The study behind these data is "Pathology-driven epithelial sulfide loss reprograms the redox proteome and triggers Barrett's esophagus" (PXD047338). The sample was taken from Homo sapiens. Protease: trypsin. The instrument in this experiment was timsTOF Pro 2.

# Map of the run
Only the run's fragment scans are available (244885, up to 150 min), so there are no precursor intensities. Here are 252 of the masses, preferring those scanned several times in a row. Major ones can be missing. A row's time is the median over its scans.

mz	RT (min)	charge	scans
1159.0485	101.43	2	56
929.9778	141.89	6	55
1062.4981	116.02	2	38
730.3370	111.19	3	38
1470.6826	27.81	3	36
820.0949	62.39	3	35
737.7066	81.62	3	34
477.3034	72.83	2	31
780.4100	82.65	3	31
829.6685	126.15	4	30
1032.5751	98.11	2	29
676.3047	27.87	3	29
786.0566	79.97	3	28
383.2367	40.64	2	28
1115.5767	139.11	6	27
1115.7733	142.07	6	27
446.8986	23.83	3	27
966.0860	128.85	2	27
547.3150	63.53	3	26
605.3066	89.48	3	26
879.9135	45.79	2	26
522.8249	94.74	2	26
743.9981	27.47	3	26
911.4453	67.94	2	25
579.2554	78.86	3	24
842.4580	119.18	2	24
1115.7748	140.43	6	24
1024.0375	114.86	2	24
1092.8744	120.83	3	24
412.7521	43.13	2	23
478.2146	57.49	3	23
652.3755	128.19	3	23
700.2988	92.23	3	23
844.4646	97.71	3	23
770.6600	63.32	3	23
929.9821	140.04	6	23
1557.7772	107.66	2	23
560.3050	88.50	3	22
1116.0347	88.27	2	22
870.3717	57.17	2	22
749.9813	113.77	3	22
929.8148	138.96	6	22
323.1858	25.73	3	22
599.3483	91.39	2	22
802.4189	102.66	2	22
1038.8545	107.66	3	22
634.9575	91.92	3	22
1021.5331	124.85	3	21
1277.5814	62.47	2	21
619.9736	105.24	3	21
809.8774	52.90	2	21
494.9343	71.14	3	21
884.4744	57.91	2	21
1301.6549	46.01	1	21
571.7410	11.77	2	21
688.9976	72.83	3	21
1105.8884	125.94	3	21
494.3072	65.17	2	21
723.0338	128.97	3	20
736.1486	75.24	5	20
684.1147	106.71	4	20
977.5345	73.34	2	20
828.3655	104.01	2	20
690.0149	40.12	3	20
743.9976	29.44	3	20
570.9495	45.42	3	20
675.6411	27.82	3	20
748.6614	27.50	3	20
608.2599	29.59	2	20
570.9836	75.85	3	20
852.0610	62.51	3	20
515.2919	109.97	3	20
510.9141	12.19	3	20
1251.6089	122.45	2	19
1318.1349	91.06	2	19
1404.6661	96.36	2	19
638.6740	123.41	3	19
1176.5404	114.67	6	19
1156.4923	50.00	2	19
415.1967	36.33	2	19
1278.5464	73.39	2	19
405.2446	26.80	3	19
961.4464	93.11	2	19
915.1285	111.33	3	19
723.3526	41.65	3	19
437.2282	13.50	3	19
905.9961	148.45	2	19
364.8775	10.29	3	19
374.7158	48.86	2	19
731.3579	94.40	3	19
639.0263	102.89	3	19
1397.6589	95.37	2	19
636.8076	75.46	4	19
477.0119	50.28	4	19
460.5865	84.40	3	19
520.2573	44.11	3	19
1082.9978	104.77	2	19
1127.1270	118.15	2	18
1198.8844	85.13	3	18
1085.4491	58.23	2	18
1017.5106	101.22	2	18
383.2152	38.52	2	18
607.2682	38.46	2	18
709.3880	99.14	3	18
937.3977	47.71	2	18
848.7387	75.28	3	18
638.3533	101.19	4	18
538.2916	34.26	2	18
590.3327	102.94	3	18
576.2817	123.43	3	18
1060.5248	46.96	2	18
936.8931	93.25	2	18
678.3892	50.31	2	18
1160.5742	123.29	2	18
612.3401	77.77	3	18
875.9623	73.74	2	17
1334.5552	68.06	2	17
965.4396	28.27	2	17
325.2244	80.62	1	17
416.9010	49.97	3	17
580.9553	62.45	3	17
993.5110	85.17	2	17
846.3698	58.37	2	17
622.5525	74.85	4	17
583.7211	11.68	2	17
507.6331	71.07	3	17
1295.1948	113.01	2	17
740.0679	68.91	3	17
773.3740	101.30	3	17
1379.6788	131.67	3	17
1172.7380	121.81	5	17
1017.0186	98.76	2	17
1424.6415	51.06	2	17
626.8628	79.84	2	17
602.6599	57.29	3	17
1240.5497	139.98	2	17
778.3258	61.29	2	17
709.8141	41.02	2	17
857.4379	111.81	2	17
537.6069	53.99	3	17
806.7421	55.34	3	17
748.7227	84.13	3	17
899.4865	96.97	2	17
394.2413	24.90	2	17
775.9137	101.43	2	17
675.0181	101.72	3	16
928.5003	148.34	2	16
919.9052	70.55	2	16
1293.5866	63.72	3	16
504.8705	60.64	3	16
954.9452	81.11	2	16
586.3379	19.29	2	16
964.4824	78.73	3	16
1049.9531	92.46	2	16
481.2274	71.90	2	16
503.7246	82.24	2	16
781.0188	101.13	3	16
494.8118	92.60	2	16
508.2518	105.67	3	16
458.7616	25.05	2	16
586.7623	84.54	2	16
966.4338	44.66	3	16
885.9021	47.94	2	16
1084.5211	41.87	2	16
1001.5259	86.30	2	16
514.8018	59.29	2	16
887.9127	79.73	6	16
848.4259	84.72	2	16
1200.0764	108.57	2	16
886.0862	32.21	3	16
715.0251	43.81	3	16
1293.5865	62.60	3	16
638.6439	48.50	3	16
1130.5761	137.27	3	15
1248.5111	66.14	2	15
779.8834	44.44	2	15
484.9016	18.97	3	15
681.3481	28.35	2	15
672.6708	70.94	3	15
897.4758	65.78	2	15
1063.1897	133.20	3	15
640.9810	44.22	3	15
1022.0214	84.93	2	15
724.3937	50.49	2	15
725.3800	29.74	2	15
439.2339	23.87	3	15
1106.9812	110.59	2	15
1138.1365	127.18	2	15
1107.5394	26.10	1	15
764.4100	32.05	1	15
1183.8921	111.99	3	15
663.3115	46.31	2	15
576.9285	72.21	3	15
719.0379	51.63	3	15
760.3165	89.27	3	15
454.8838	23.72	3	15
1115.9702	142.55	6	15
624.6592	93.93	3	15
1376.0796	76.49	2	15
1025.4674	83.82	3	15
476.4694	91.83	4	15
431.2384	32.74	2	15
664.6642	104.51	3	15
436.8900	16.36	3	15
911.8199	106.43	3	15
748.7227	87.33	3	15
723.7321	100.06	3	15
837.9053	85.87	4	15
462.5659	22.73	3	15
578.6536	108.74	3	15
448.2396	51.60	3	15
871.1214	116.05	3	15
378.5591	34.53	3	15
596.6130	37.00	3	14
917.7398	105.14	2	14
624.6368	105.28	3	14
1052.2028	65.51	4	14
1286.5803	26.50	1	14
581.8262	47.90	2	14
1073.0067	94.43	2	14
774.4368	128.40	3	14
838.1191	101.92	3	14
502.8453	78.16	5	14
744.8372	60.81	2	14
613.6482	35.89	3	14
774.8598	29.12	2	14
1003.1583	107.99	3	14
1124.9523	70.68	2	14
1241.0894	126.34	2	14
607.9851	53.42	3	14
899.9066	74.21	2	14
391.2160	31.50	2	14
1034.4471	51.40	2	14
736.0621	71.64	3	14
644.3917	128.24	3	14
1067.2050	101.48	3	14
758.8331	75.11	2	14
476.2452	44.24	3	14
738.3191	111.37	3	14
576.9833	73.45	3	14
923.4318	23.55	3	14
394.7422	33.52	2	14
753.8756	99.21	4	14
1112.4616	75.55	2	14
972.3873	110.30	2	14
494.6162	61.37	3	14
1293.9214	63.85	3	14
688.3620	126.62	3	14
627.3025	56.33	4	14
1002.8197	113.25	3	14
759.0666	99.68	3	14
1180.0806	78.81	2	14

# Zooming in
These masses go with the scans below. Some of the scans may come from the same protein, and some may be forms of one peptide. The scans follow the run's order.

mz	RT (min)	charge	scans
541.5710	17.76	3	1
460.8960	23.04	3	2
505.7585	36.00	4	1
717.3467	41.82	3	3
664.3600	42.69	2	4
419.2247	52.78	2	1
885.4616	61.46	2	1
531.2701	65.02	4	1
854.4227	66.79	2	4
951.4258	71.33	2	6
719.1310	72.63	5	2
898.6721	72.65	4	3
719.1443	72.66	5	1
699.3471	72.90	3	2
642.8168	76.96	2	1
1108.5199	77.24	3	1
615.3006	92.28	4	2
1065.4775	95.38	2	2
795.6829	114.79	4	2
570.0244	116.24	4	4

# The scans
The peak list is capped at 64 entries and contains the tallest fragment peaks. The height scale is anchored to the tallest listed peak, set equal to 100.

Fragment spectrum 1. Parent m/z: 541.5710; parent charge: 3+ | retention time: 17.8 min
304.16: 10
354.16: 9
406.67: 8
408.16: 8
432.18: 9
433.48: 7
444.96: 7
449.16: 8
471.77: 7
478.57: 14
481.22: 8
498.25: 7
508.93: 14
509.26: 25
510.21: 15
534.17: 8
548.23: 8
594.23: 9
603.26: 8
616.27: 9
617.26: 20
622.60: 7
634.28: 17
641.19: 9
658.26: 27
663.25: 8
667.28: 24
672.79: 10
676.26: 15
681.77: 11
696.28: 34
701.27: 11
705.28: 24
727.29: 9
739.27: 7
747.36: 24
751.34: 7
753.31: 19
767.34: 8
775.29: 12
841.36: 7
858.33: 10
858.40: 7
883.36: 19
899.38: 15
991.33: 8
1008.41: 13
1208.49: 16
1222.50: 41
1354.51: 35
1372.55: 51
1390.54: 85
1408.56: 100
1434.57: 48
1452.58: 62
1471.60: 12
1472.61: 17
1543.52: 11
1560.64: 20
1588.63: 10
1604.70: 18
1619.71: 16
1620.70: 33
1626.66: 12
Possible sequences:
- AVTEQGHELSNEER with an aluminium ion in place of three protons (+23.958 Da); the site is not settled 0.40
Marked peaks: 304.16 -> y2, 510.21 -> y8-H2O++, 616.27 -> y5-H2O, 617.26 -> y5-NH3, 634.28 -> y5, 667.28 -> y11-H2O++, 676.26 -> y11++, 747.36 -> y6, 767.34 -> y13-H2O++, 858.33 -> b8-H2O, 1222.50 -> y10, 1434.57 -> y12-H2O, 1452.58 -> y12

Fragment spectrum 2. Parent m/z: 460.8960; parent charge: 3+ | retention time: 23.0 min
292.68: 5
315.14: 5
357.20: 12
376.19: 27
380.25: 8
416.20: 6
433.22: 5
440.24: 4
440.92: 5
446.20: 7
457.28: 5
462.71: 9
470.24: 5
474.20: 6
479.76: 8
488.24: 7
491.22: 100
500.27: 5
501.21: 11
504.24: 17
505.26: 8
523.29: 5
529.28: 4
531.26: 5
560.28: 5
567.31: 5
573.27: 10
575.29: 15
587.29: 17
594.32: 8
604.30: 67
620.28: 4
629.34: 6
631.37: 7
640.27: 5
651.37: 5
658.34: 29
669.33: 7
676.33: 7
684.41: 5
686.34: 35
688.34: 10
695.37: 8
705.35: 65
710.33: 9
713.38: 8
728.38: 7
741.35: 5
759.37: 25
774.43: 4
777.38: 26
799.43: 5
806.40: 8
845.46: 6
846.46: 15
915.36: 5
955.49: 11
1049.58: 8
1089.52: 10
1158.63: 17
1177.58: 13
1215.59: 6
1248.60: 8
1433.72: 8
Possible sequences:
- DKIM[+15.9949]ATTIDNSR 0.99
Marked peaks: 376.19 -> y3, 474.20 -> y4-NH3, 491.22 -> y4, 504.24 -> b4, 560.28 -> b10++, 575.29 -> b5, 587.29 -> y5-NH3, 604.30 -> y5, 676.33 -> b6, 688.34 -> y6-NH3, 705.35 -> y6, 713.38 -> b7-CH4SO, 759.37 -> b7-H2O, 777.38 -> b7, 806.40 -> y7

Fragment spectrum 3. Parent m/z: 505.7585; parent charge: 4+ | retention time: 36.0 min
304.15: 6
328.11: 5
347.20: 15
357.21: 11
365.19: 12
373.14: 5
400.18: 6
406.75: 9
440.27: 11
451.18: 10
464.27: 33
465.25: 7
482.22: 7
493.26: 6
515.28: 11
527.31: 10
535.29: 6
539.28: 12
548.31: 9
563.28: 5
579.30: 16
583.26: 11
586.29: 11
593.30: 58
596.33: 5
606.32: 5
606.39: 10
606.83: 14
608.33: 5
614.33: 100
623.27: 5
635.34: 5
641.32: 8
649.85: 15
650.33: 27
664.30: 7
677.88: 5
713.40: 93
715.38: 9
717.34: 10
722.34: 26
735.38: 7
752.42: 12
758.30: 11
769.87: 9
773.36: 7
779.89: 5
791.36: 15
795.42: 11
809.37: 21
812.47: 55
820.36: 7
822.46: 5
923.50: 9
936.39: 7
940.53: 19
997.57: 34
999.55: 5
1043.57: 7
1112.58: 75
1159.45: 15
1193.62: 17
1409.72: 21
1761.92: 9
Possible sequences:
- HINVEESVDGQVVSSHKR 0.99
Marked peaks: 357.21 -> y6++, 365.19 -> b3, 400.18 -> internal-VDGQ, 406.75 -> y7++, 440.27 -> y3, 464.27 -> b4, 527.31 -> y4, 593.30 -> b5, 596.33 -> y5-H2O, 606.32 -> y11++, 614.33 -> y5, 641.32 -> y12-NH3++, 649.85 -> y12++, 713.40 -> y6, 722.34 -> b6, 769.87 -> y14-H2O++, 791.36 -> b7-H2O, 809.37 -> b7, 812.47 -> y7, 923.50 -> y8-NH3, 940.53 -> y8, 997.57 -> y9, 1112.58 -> y10, 1193.62 -> y11-H2O, 1409.72 -> y13-H2O

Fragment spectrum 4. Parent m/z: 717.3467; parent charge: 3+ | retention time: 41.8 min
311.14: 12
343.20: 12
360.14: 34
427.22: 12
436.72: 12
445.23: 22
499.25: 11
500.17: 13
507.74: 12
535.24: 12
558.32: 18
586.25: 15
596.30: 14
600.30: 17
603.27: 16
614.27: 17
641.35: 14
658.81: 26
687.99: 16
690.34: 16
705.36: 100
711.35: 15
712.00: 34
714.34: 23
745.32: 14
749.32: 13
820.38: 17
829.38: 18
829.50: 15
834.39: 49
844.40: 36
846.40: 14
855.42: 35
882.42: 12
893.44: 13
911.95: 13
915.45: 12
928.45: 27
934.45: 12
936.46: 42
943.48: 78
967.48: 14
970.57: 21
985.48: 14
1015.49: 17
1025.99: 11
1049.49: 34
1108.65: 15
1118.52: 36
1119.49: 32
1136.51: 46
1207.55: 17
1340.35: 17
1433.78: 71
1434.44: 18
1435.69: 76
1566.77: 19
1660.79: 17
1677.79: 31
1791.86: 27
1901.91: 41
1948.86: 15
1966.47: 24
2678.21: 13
Possible sequences:
- TEELNKEVASNTEM[+15.9949]IQT[-18.0106]SK 0.45
- TEELNKEVASNTEM[+15.9949]IQTS[-18.0106]K 0.45
Marked peaks, assuming the first: 360.14 -> b3, 445.23 -> y4, 499.25 -> b9-NH3++, 558.32 -> y5, 658.81 -> b12++, 705.36 -> y6, 711.35 -> prec-H2O+++, 714.34 -> b13-H2O++, 834.39 -> y7, 844.40 -> b7, 943.48 -> b8, 1049.49 -> y9, 1118.52 -> y10-H2O, 1119.49 -> y10-NH3, 1136.51 -> y10, 1207.55 -> y11, 1435.69 -> y13, 1660.79 -> y15-NH3, 1677.79 -> y15, 1901.91 -> y17-H2O

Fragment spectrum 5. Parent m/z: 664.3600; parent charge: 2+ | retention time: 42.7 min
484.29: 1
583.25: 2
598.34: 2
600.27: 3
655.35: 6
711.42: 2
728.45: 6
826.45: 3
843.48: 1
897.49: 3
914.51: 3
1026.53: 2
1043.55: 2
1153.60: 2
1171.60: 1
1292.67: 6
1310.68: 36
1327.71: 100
Possible sequences:
- QGVEADINGLRR 0.90
Marked peaks: 484.29 -> y4-NH3, 583.25 -> b6-NH3, 598.34 -> y5-NH3, 600.27 -> b6, 655.35 -> prec-H2O++, 711.42 -> y6-NH3, 728.45 -> y6, 826.45 -> y7-NH3, 843.48 -> y7, 897.49 -> y8-NH3, 914.51 -> y8, 1026.53 -> y9-NH3, 1043.55 -> y9, 1153.60 -> b11, 1327.71 -> prec

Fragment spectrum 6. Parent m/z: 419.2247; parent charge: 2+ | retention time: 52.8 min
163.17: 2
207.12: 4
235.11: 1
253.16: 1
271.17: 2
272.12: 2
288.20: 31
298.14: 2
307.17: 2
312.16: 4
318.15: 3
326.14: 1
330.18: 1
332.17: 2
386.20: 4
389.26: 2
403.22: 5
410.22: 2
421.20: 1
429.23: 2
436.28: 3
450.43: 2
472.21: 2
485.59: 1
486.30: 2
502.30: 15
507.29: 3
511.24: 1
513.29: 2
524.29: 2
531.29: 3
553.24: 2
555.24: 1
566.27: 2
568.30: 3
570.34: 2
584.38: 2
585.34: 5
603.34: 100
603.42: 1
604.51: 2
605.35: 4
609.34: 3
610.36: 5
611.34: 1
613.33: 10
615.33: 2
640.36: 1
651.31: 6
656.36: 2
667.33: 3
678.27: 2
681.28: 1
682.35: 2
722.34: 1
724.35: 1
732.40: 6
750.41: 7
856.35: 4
Possible sequences:
- SFTVDIR 0.95
Marked peaks: 207.12 -> a2, 235.11 -> b2, 271.17 -> y2-NH3, 288.20 -> y2, 386.20 -> y3-NH3, 410.22 -> prec-H2O++, 429.23 -> internal-TVDI, 502.30 -> y4, 585.34 -> y5-H2O, 603.34 -> y5, 732.40 -> y6-H2O, 750.41 -> y6

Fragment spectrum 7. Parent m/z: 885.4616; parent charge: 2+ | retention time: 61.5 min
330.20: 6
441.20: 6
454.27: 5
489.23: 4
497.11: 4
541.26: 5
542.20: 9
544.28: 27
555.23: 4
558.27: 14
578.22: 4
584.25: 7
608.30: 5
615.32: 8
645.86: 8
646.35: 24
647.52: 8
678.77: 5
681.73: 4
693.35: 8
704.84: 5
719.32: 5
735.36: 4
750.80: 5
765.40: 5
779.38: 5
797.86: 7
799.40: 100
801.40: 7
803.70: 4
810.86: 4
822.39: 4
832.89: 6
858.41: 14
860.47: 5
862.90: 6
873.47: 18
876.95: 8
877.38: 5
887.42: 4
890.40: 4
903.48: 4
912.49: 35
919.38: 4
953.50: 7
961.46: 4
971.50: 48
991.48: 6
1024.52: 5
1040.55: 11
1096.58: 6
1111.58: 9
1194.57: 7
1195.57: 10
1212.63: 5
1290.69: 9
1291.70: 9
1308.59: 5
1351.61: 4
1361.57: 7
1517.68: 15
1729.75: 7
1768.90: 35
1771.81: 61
Possible sequences:
- VSLEETAQLPSAPQGSR 0.90
Marked peaks: 544.28 -> y5, 558.27 -> b5, 615.32 -> y6, 799.40 -> y8, 858.41 -> b8, 876.95 -> prec-NH3++, 912.49 -> y9, 953.50 -> b9-H2O, 971.50 -> b9, 1040.55 -> y10, 1111.58 -> y11, 1212.63 -> y12

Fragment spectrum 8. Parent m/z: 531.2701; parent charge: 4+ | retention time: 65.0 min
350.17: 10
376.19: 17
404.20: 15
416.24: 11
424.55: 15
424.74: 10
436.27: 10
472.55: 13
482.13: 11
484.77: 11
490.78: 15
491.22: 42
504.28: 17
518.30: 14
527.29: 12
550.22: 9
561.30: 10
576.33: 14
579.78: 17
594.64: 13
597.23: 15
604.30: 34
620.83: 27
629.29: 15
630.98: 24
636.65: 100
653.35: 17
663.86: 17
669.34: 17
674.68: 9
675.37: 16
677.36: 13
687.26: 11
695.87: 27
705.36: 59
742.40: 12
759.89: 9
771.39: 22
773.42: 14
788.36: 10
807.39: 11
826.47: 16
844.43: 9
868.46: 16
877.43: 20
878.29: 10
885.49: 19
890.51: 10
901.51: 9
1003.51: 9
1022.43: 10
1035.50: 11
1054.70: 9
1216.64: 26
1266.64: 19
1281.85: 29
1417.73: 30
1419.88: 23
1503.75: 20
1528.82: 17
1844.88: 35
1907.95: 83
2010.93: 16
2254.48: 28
Against scan 2, the neutral mass is about 741.39 Da heavier. The peaks in common include that scan's y3, y4, y5 and y6. Moved by the same mass: that scan's b6 to 1417.73 (b12 here).
Possible sequences:
- TIEELRDKIM[+15.9949]ATTIDNSR 0.90
Marked peaks: 376.19 -> y3, 484.77 -> b8-NH3++, 491.22 -> y4, 604.30 -> y5, 636.65 -> y16+++, 705.36 -> y6, 742.40 -> b6, 759.89 -> b13++, 877.43 -> y8, 1417.73 -> b12, 1907.95 -> y16

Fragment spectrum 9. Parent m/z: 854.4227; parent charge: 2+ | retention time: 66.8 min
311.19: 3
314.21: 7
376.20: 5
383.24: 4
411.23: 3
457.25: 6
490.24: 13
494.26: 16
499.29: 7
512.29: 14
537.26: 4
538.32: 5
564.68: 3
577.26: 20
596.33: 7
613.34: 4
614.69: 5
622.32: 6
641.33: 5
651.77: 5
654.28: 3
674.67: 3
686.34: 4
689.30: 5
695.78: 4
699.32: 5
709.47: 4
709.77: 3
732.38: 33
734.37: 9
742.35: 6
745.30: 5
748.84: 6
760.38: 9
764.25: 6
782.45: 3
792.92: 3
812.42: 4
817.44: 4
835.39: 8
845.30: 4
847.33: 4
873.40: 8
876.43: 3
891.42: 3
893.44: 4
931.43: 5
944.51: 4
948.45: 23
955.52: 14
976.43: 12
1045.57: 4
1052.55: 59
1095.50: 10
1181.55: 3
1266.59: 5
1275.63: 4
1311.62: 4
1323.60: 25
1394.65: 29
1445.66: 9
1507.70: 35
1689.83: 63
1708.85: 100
Possible sequences:
- SLLAGGGGFGGGSLSGGGGSR 0.99
Marked peaks: 376.20 -> y4, 490.24 -> y6, 499.29 -> b6, 577.26 -> y7, 613.34 -> b8, 689.30 -> y18-NH3++, 891.42 -> y11, 931.43 -> y12-NH3, 948.45 -> y12, 1095.50 -> y13, 1266.59 -> y16, 1275.63 -> b16, 1323.60 -> y17, 1394.65 -> y18, 1507.70 -> y19

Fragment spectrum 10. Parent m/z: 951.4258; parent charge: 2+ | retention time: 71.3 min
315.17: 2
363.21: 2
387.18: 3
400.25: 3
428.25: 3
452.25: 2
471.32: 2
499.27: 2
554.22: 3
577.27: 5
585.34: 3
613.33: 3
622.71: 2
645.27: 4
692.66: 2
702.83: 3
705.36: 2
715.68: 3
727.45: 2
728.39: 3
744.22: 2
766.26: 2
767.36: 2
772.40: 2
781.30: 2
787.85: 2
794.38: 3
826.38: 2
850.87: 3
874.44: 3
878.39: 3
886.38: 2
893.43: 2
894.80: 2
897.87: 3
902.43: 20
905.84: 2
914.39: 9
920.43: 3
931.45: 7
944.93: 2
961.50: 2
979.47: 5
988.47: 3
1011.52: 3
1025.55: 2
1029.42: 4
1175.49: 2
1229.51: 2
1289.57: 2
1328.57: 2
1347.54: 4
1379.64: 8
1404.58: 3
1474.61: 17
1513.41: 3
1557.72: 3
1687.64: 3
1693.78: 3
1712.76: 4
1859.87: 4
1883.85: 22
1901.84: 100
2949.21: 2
Possible sequences:
- GGSLLAGGGGFGGGS[+79.9663]LSGGGGSR 0.75
Marked peaks: 315.17 -> b4, 428.25 -> b5, 577.27 -> y7, 585.34 -> a8, 613.33 -> b8, 645.27 -> y15++, 874.44 -> b11, 902.43 -> prec-H3PO4++, 914.39 -> y10, 931.45 -> b12, 988.47 -> b13, 1175.49 -> y13, 1474.61 -> y18

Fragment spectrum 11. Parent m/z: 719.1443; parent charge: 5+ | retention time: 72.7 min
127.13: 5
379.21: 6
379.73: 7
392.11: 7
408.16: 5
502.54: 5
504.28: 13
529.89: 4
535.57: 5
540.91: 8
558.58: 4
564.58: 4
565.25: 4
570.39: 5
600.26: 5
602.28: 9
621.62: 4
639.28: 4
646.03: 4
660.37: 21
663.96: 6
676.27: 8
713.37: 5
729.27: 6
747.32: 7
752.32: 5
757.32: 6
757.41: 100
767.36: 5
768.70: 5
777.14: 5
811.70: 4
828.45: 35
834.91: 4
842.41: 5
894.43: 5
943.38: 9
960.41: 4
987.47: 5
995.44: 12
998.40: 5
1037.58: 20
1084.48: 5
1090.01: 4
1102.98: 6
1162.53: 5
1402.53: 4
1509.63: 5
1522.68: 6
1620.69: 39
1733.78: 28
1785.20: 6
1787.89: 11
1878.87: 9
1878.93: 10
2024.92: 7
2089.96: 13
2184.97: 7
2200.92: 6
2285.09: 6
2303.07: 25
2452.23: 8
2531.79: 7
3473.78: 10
Possible sequences:
- KNHEEEM[+15.9949]KEFSSQLAGQVNVEM[+15.9949]DAAPGVDLTR 0.90
Marked peaks: 379.21 -> y7++, 504.28 -> y4, 540.91 -> b13+++, 602.28 -> b15+++, 660.37 -> y6, 757.41 -> y7, 828.45 -> y8, 894.43 -> y17++, 995.44 -> b17++, 1620.69 -> b13, 1733.78 -> b14, 1787.89 -> y17, 2184.97 -> b19-H2O, 2285.09 -> b20-NH3

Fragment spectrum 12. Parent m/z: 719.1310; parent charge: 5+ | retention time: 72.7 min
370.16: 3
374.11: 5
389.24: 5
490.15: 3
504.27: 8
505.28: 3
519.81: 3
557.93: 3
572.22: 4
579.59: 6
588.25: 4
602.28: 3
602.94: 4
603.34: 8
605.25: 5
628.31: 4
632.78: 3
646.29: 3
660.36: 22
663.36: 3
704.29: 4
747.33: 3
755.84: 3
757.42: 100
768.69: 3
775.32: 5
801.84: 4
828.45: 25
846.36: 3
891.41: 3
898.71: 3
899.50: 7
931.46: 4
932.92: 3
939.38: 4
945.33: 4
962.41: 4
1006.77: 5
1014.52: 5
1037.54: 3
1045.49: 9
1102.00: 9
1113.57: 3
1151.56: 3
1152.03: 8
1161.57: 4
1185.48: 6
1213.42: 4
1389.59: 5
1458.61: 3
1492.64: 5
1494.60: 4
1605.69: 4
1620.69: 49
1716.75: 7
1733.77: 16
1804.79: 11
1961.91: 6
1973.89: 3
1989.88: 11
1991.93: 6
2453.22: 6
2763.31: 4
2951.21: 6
Same precursor as scan 11 and at about the same time. The peaks in common include scan 11's b13, b14, b15+++, y6, y7 and y8.
Possible sequences:
- KNHEEEM[+15.9949]KEFSSQLAGQVNVEM[+15.9949]DAAPGVDLTR 0.90
Marked peaks: 389.24 -> y3, 602.28 -> b15+++, 603.34 -> y5, 660.36 -> y6, 757.42 -> y7, 801.84 -> b13-H2O++, 828.45 -> y8, 899.50 -> y9, 1014.52 -> y10, 1102.00 -> b19++, 1151.56 -> b20++, 1161.57 -> y11, 1492.64 -> b12, 1620.69 -> b13, 1716.75 -> b14-NH3, 1733.77 -> b14, 1804.79 -> b15, 1989.88 -> b17

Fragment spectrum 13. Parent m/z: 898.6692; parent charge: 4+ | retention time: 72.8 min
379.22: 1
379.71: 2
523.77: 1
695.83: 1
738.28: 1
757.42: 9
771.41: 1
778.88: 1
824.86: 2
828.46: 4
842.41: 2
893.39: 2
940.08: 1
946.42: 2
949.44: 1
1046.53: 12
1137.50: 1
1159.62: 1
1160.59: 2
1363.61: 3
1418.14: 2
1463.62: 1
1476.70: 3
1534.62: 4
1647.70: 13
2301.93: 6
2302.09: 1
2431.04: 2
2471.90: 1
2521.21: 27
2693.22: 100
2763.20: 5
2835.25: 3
Same neutral mass as scan 11, in a different charge state and at about the same time. Shared peaks include that scan's y7, y7++ and y8.
Possible sequences:
- KNHEEEM[+15.9949]KEFSSQLAGQVNVEM[+15.9949]DAAPGVDLTR 0.60
Marked peaks: 379.22 -> y7++, 757.42 -> y7, 828.46 -> y8, 1418.14 -> b25++, 2302.09 -> b20, 2693.22 -> b23, 2835.25 -> b25

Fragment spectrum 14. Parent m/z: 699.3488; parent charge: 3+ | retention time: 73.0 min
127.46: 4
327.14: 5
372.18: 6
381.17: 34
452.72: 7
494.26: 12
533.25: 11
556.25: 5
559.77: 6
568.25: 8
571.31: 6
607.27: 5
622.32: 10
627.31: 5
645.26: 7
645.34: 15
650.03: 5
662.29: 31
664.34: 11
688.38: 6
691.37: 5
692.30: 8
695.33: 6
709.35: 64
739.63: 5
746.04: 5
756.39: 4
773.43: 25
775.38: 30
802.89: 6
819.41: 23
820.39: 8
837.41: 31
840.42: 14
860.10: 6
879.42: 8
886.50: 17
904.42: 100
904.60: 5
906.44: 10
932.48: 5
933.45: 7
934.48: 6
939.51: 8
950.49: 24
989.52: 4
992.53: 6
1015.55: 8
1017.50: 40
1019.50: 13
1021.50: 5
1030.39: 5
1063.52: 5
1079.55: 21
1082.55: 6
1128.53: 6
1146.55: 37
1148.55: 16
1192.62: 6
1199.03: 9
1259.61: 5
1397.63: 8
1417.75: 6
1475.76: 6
Possible sequences:
- RTM[+15.9949]QELEIELQSQLSM[+15.9949]K 0.99
Marked peaks: 452.72 -> b7++, 494.26 -> y4, 533.25 -> b4, 622.32 -> y5, 645.26 -> b5-NH3, 662.29 -> b5, 709.35 -> y6, 775.38 -> b6, 820.39 -> y7-NH3, 837.41 -> y7, 840.42 -> b7-CH4SO, 886.50 -> y8-CH4SO, 904.42 -> b7, 932.48 -> y8-H2O, 950.49 -> y8, 1017.50 -> b8, 1079.55 -> y9, 1082.55 -> b9-CH4SO, 1128.53 -> b9-H2O, 1146.55 -> b9, 1192.62 -> y10, 1259.61 -> b10

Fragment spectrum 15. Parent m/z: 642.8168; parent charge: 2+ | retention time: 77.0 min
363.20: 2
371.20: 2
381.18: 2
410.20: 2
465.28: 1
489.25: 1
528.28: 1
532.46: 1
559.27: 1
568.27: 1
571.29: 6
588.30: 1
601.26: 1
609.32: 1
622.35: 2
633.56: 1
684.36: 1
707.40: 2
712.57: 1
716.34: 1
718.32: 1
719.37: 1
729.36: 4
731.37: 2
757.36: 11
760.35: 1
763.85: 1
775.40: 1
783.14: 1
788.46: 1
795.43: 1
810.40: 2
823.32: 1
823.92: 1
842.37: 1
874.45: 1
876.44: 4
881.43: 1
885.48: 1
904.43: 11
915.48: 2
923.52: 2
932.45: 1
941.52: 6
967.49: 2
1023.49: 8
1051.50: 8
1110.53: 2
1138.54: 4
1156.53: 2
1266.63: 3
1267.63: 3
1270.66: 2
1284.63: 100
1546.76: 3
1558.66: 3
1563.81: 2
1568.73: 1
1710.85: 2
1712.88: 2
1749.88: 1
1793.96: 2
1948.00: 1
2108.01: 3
Possible sequences:
- RDVEAWFFSK 0.99
Marked peaks: 363.20 -> y3-H2O, 371.20 -> b3, 528.28 -> y4, 571.29 -> b5, 757.36 -> b6, 876.44 -> a7, 904.43 -> b7, 1051.50 -> b8, 1110.53 -> y9-H2O, 1138.54 -> b9, 1284.63 -> prec

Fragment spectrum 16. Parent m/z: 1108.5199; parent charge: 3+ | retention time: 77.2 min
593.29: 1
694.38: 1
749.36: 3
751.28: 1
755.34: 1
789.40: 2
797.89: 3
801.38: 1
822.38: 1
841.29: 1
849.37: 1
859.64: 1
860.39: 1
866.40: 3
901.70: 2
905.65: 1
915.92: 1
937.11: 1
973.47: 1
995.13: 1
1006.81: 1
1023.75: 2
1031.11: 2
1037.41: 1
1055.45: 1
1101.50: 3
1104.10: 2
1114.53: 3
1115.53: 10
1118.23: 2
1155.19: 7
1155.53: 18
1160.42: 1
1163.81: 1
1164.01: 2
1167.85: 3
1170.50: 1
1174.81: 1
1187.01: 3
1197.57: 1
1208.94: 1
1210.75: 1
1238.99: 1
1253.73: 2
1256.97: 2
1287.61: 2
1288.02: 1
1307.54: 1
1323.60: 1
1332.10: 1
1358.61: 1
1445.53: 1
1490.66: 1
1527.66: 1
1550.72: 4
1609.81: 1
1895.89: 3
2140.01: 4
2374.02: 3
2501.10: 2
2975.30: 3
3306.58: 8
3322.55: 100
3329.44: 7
Possible sequences: unidentified

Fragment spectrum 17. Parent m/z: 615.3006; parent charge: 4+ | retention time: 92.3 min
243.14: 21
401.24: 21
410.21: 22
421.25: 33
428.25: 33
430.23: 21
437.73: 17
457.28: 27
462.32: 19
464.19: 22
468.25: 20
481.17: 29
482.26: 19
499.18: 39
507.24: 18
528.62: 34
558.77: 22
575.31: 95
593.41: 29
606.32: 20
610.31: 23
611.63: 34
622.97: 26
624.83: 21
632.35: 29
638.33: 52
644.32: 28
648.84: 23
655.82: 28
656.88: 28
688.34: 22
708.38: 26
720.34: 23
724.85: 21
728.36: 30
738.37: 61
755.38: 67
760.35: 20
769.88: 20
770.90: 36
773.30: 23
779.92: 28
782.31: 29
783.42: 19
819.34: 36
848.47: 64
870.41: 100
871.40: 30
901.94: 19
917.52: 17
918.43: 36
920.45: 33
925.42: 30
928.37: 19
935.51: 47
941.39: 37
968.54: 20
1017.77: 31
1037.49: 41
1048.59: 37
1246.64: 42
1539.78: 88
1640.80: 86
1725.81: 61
Possible sequences:
- KGLEFPM[+15.9949]TDLDM[+15.9949]LSPIHTPQR 0.90
Marked peaks: 410.21 -> b7++, 428.25 -> b4, 468.25 -> y8++, 575.31 -> b5, 638.33 -> y5, 655.82 -> y11++, 769.88 -> y13++, 848.47 -> y7, 901.94 -> b16-H2O++, 920.45 -> b8, 935.51 -> y8, 1048.59 -> y9, 1246.64 -> y11-CH4SO

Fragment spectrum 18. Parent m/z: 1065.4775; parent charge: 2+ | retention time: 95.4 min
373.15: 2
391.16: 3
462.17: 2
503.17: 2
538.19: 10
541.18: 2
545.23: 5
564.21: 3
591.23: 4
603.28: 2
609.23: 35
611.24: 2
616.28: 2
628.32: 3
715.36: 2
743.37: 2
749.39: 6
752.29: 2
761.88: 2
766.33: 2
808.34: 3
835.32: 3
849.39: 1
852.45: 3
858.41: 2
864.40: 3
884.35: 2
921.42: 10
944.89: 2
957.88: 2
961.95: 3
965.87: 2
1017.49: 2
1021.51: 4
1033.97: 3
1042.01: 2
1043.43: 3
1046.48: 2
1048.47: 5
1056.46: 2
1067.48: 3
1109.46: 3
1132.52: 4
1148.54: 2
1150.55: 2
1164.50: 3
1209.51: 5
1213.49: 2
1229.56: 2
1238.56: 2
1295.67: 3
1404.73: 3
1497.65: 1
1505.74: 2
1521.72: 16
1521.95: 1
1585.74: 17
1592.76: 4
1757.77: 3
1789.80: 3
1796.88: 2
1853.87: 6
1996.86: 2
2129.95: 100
Possible sequences:
- M[+15.9949]ENFAPEFQVGDGIGM[+15.9949]DLK 0.90
Marked peaks: 538.19 -> b4, 545.23 -> b5-CH4SO, 591.23 -> b5-H2O, 609.23 -> b5, 749.39 -> y7, 835.32 -> b7, 864.40 -> y8, 921.42 -> y9, 1056.46 -> prec-H2O++, 1148.54 -> y11, 1209.51 -> b10, 1521.72 -> y14, 1592.76 -> y15, 1853.87 -> y17

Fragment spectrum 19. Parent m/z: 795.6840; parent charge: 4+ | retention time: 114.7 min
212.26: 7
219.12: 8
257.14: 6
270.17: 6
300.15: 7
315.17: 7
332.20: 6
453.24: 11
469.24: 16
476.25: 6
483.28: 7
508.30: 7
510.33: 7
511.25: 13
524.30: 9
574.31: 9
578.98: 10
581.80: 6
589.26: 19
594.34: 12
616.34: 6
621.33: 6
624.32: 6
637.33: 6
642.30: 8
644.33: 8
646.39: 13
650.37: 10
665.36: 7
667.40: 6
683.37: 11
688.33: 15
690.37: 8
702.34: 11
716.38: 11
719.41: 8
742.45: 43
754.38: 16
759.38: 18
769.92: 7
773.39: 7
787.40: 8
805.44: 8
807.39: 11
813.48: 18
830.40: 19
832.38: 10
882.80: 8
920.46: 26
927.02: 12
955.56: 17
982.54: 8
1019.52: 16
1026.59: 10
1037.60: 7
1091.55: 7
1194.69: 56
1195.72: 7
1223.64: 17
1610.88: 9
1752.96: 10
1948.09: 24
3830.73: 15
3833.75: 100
Possible sequences:
- AFLADPSAFVAAAPVAAATTAAPAAAAAPAKVEAK 0.90
Marked peaks: 219.12 -> b2, 300.15 -> internal-LAD, 332.20 -> b3, 702.34 -> b7, 719.41 -> y16++, 742.45 -> y7, 769.92 -> y17++, 773.39 -> b8, 805.44 -> y18++, 813.48 -> y8, 920.46 -> b9, 955.56 -> y10, 1019.52 -> b10, 1026.59 -> y11, 1194.69 -> y13, 1948.09 -> y22

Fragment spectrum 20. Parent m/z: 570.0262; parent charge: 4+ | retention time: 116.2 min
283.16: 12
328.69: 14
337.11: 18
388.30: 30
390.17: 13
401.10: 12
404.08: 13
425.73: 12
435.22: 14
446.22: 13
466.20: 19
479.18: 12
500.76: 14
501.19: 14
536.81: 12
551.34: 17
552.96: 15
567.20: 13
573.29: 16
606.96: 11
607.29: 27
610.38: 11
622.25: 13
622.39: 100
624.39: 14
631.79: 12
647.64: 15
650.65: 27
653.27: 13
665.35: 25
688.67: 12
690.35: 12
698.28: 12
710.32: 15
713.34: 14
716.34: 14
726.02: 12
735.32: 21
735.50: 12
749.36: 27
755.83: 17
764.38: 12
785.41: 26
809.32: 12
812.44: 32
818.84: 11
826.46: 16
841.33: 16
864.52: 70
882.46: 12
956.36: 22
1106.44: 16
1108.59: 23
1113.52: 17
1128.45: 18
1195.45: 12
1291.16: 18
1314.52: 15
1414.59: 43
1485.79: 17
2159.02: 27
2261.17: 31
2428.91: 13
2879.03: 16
Possible sequences:
- TDLEM[+15.9949]QIEGLNEELAYLKK + an aluminium ion in place of three protons (+23.958 Da) (site open) 0.25
Marked peaks: 388.30 -> y3, 551.34 -> y4, 622.39 -> y5, 726.02 -> y18+++, 864.52 -> y7, 2159.02 -> y18-NH3

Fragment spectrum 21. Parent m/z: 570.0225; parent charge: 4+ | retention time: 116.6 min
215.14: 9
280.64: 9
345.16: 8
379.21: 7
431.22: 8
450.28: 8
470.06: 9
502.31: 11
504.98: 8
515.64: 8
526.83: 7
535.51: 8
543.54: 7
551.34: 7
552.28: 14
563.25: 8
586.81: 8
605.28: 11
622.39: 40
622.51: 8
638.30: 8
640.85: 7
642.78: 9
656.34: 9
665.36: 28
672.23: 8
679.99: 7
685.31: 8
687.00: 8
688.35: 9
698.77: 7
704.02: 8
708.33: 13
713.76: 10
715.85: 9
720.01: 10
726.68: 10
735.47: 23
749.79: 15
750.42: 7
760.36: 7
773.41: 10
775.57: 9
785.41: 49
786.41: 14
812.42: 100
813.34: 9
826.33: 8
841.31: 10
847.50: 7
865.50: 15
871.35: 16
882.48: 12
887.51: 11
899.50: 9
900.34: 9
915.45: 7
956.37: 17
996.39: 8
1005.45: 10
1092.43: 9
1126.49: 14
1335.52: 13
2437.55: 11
Possible sequences:
- TDLEM[+15.9949]QIEGLNEELAYLKK + an aluminium ion in place of three protons (+23.958 Da) (site open) 0.30
Marked peaks: 622.39 -> y5, 715.85 -> y12++, 735.47 -> y6, 847.50 -> y7-NH3

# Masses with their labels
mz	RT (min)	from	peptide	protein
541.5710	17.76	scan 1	AVTEQGHELSNEER and an aluminium ion in place of three protons (+23.958 Da), position not fixed by the fragments (only a guess)	YWHAB, if the peptide is right
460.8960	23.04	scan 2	DKIM[+15.9949]ATTIDNSR	KRT15 (or a close relative), a contaminant
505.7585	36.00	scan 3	HINVEESVDGQVVSSHKR	KRT15 (or a close relative), a contaminant
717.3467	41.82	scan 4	TEELNKEVASNTEM[+15.9949]IQT[-18.0106]SK (site uncertain)	KRT15 (or a close relative), a contaminant
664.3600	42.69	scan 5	QGVEADINGLRR	KRT15 (or a close relative), a contaminant
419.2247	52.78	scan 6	SFTVDIR	HDLBP
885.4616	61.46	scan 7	VSLEETAQLPSAPQGSR	PYM1
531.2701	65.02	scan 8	TIEELRDKIM[+15.9949]ATTIDNSR	KRT15 (or a close relative), a contaminant
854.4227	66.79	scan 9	SLLAGGGGFGGGSLSGGGGSR	KRT15 (or a close relative), a contaminant
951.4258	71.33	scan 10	GGSLLAGGGGFGGGS[+79.9663]LSGGGGSR (uncertain)	KRT15 (or a close relative), a contaminant, if the peptide is right
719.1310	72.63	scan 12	KNHEEEM[+15.9949]KEFSSQLAGQVNVEM[+15.9949]DAAPGVDLTR	KRT15 (or a close relative), a contaminant
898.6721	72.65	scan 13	KNHEEEM[+15.9949]KEFSSQLAGQVNVEM[+15.9949]DAAPGVDLTR (uncertain)	KRT15 (or a close relative), a contaminant, if the peptide is right
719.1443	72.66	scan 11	KNHEEEM[+15.9949]KEFSSQLAGQVNVEM[+15.9949]DAAPGVDLTR	KRT15 (or a close relative), a contaminant
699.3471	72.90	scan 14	RTM[+15.9949]QELEIELQSQLSM[+15.9949]K	KRT15 (or a close relative), a contaminant
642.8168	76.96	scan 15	RDVEAWFFSK	KRT15 (or a close relative), a contaminant
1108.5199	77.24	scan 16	unknown	-
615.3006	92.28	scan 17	KGLEFPM[+15.9949]TDLDM[+15.9949]LSPIHTPQR	TOM1
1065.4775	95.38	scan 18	M[+15.9949]ENFAPEFQVGDGIGM[+15.9949]DLK	RIOK3
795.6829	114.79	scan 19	AFLADPSAFVAAAPVAAATTAAPAAAAAPAKVEAK	RPLP0
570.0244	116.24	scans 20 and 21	TDLEM[+15.9949]QIEGLNEELAYLKK with an aluminium ion in place of three protons (+23.958 Da) (unlocalised) (only a guess)	KRT15 (or a close relative), a contaminant, if the peptide is right

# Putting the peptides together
- Scans 2, 3, 4, 5, 8, 9, 11, 12, 14 and 15: 9 peptides of Keratin, type I cytoskeletal 15 (KRT15, P19012), a common contaminant. These scans cover residues 22-42, 159-176, 203-214, 242-273, 291-319, 327-343 and 437-454 of its 456 residues. 1 of the peptides could also come from a close relative. Scans 10, 13, 20 and 21 may belong here too.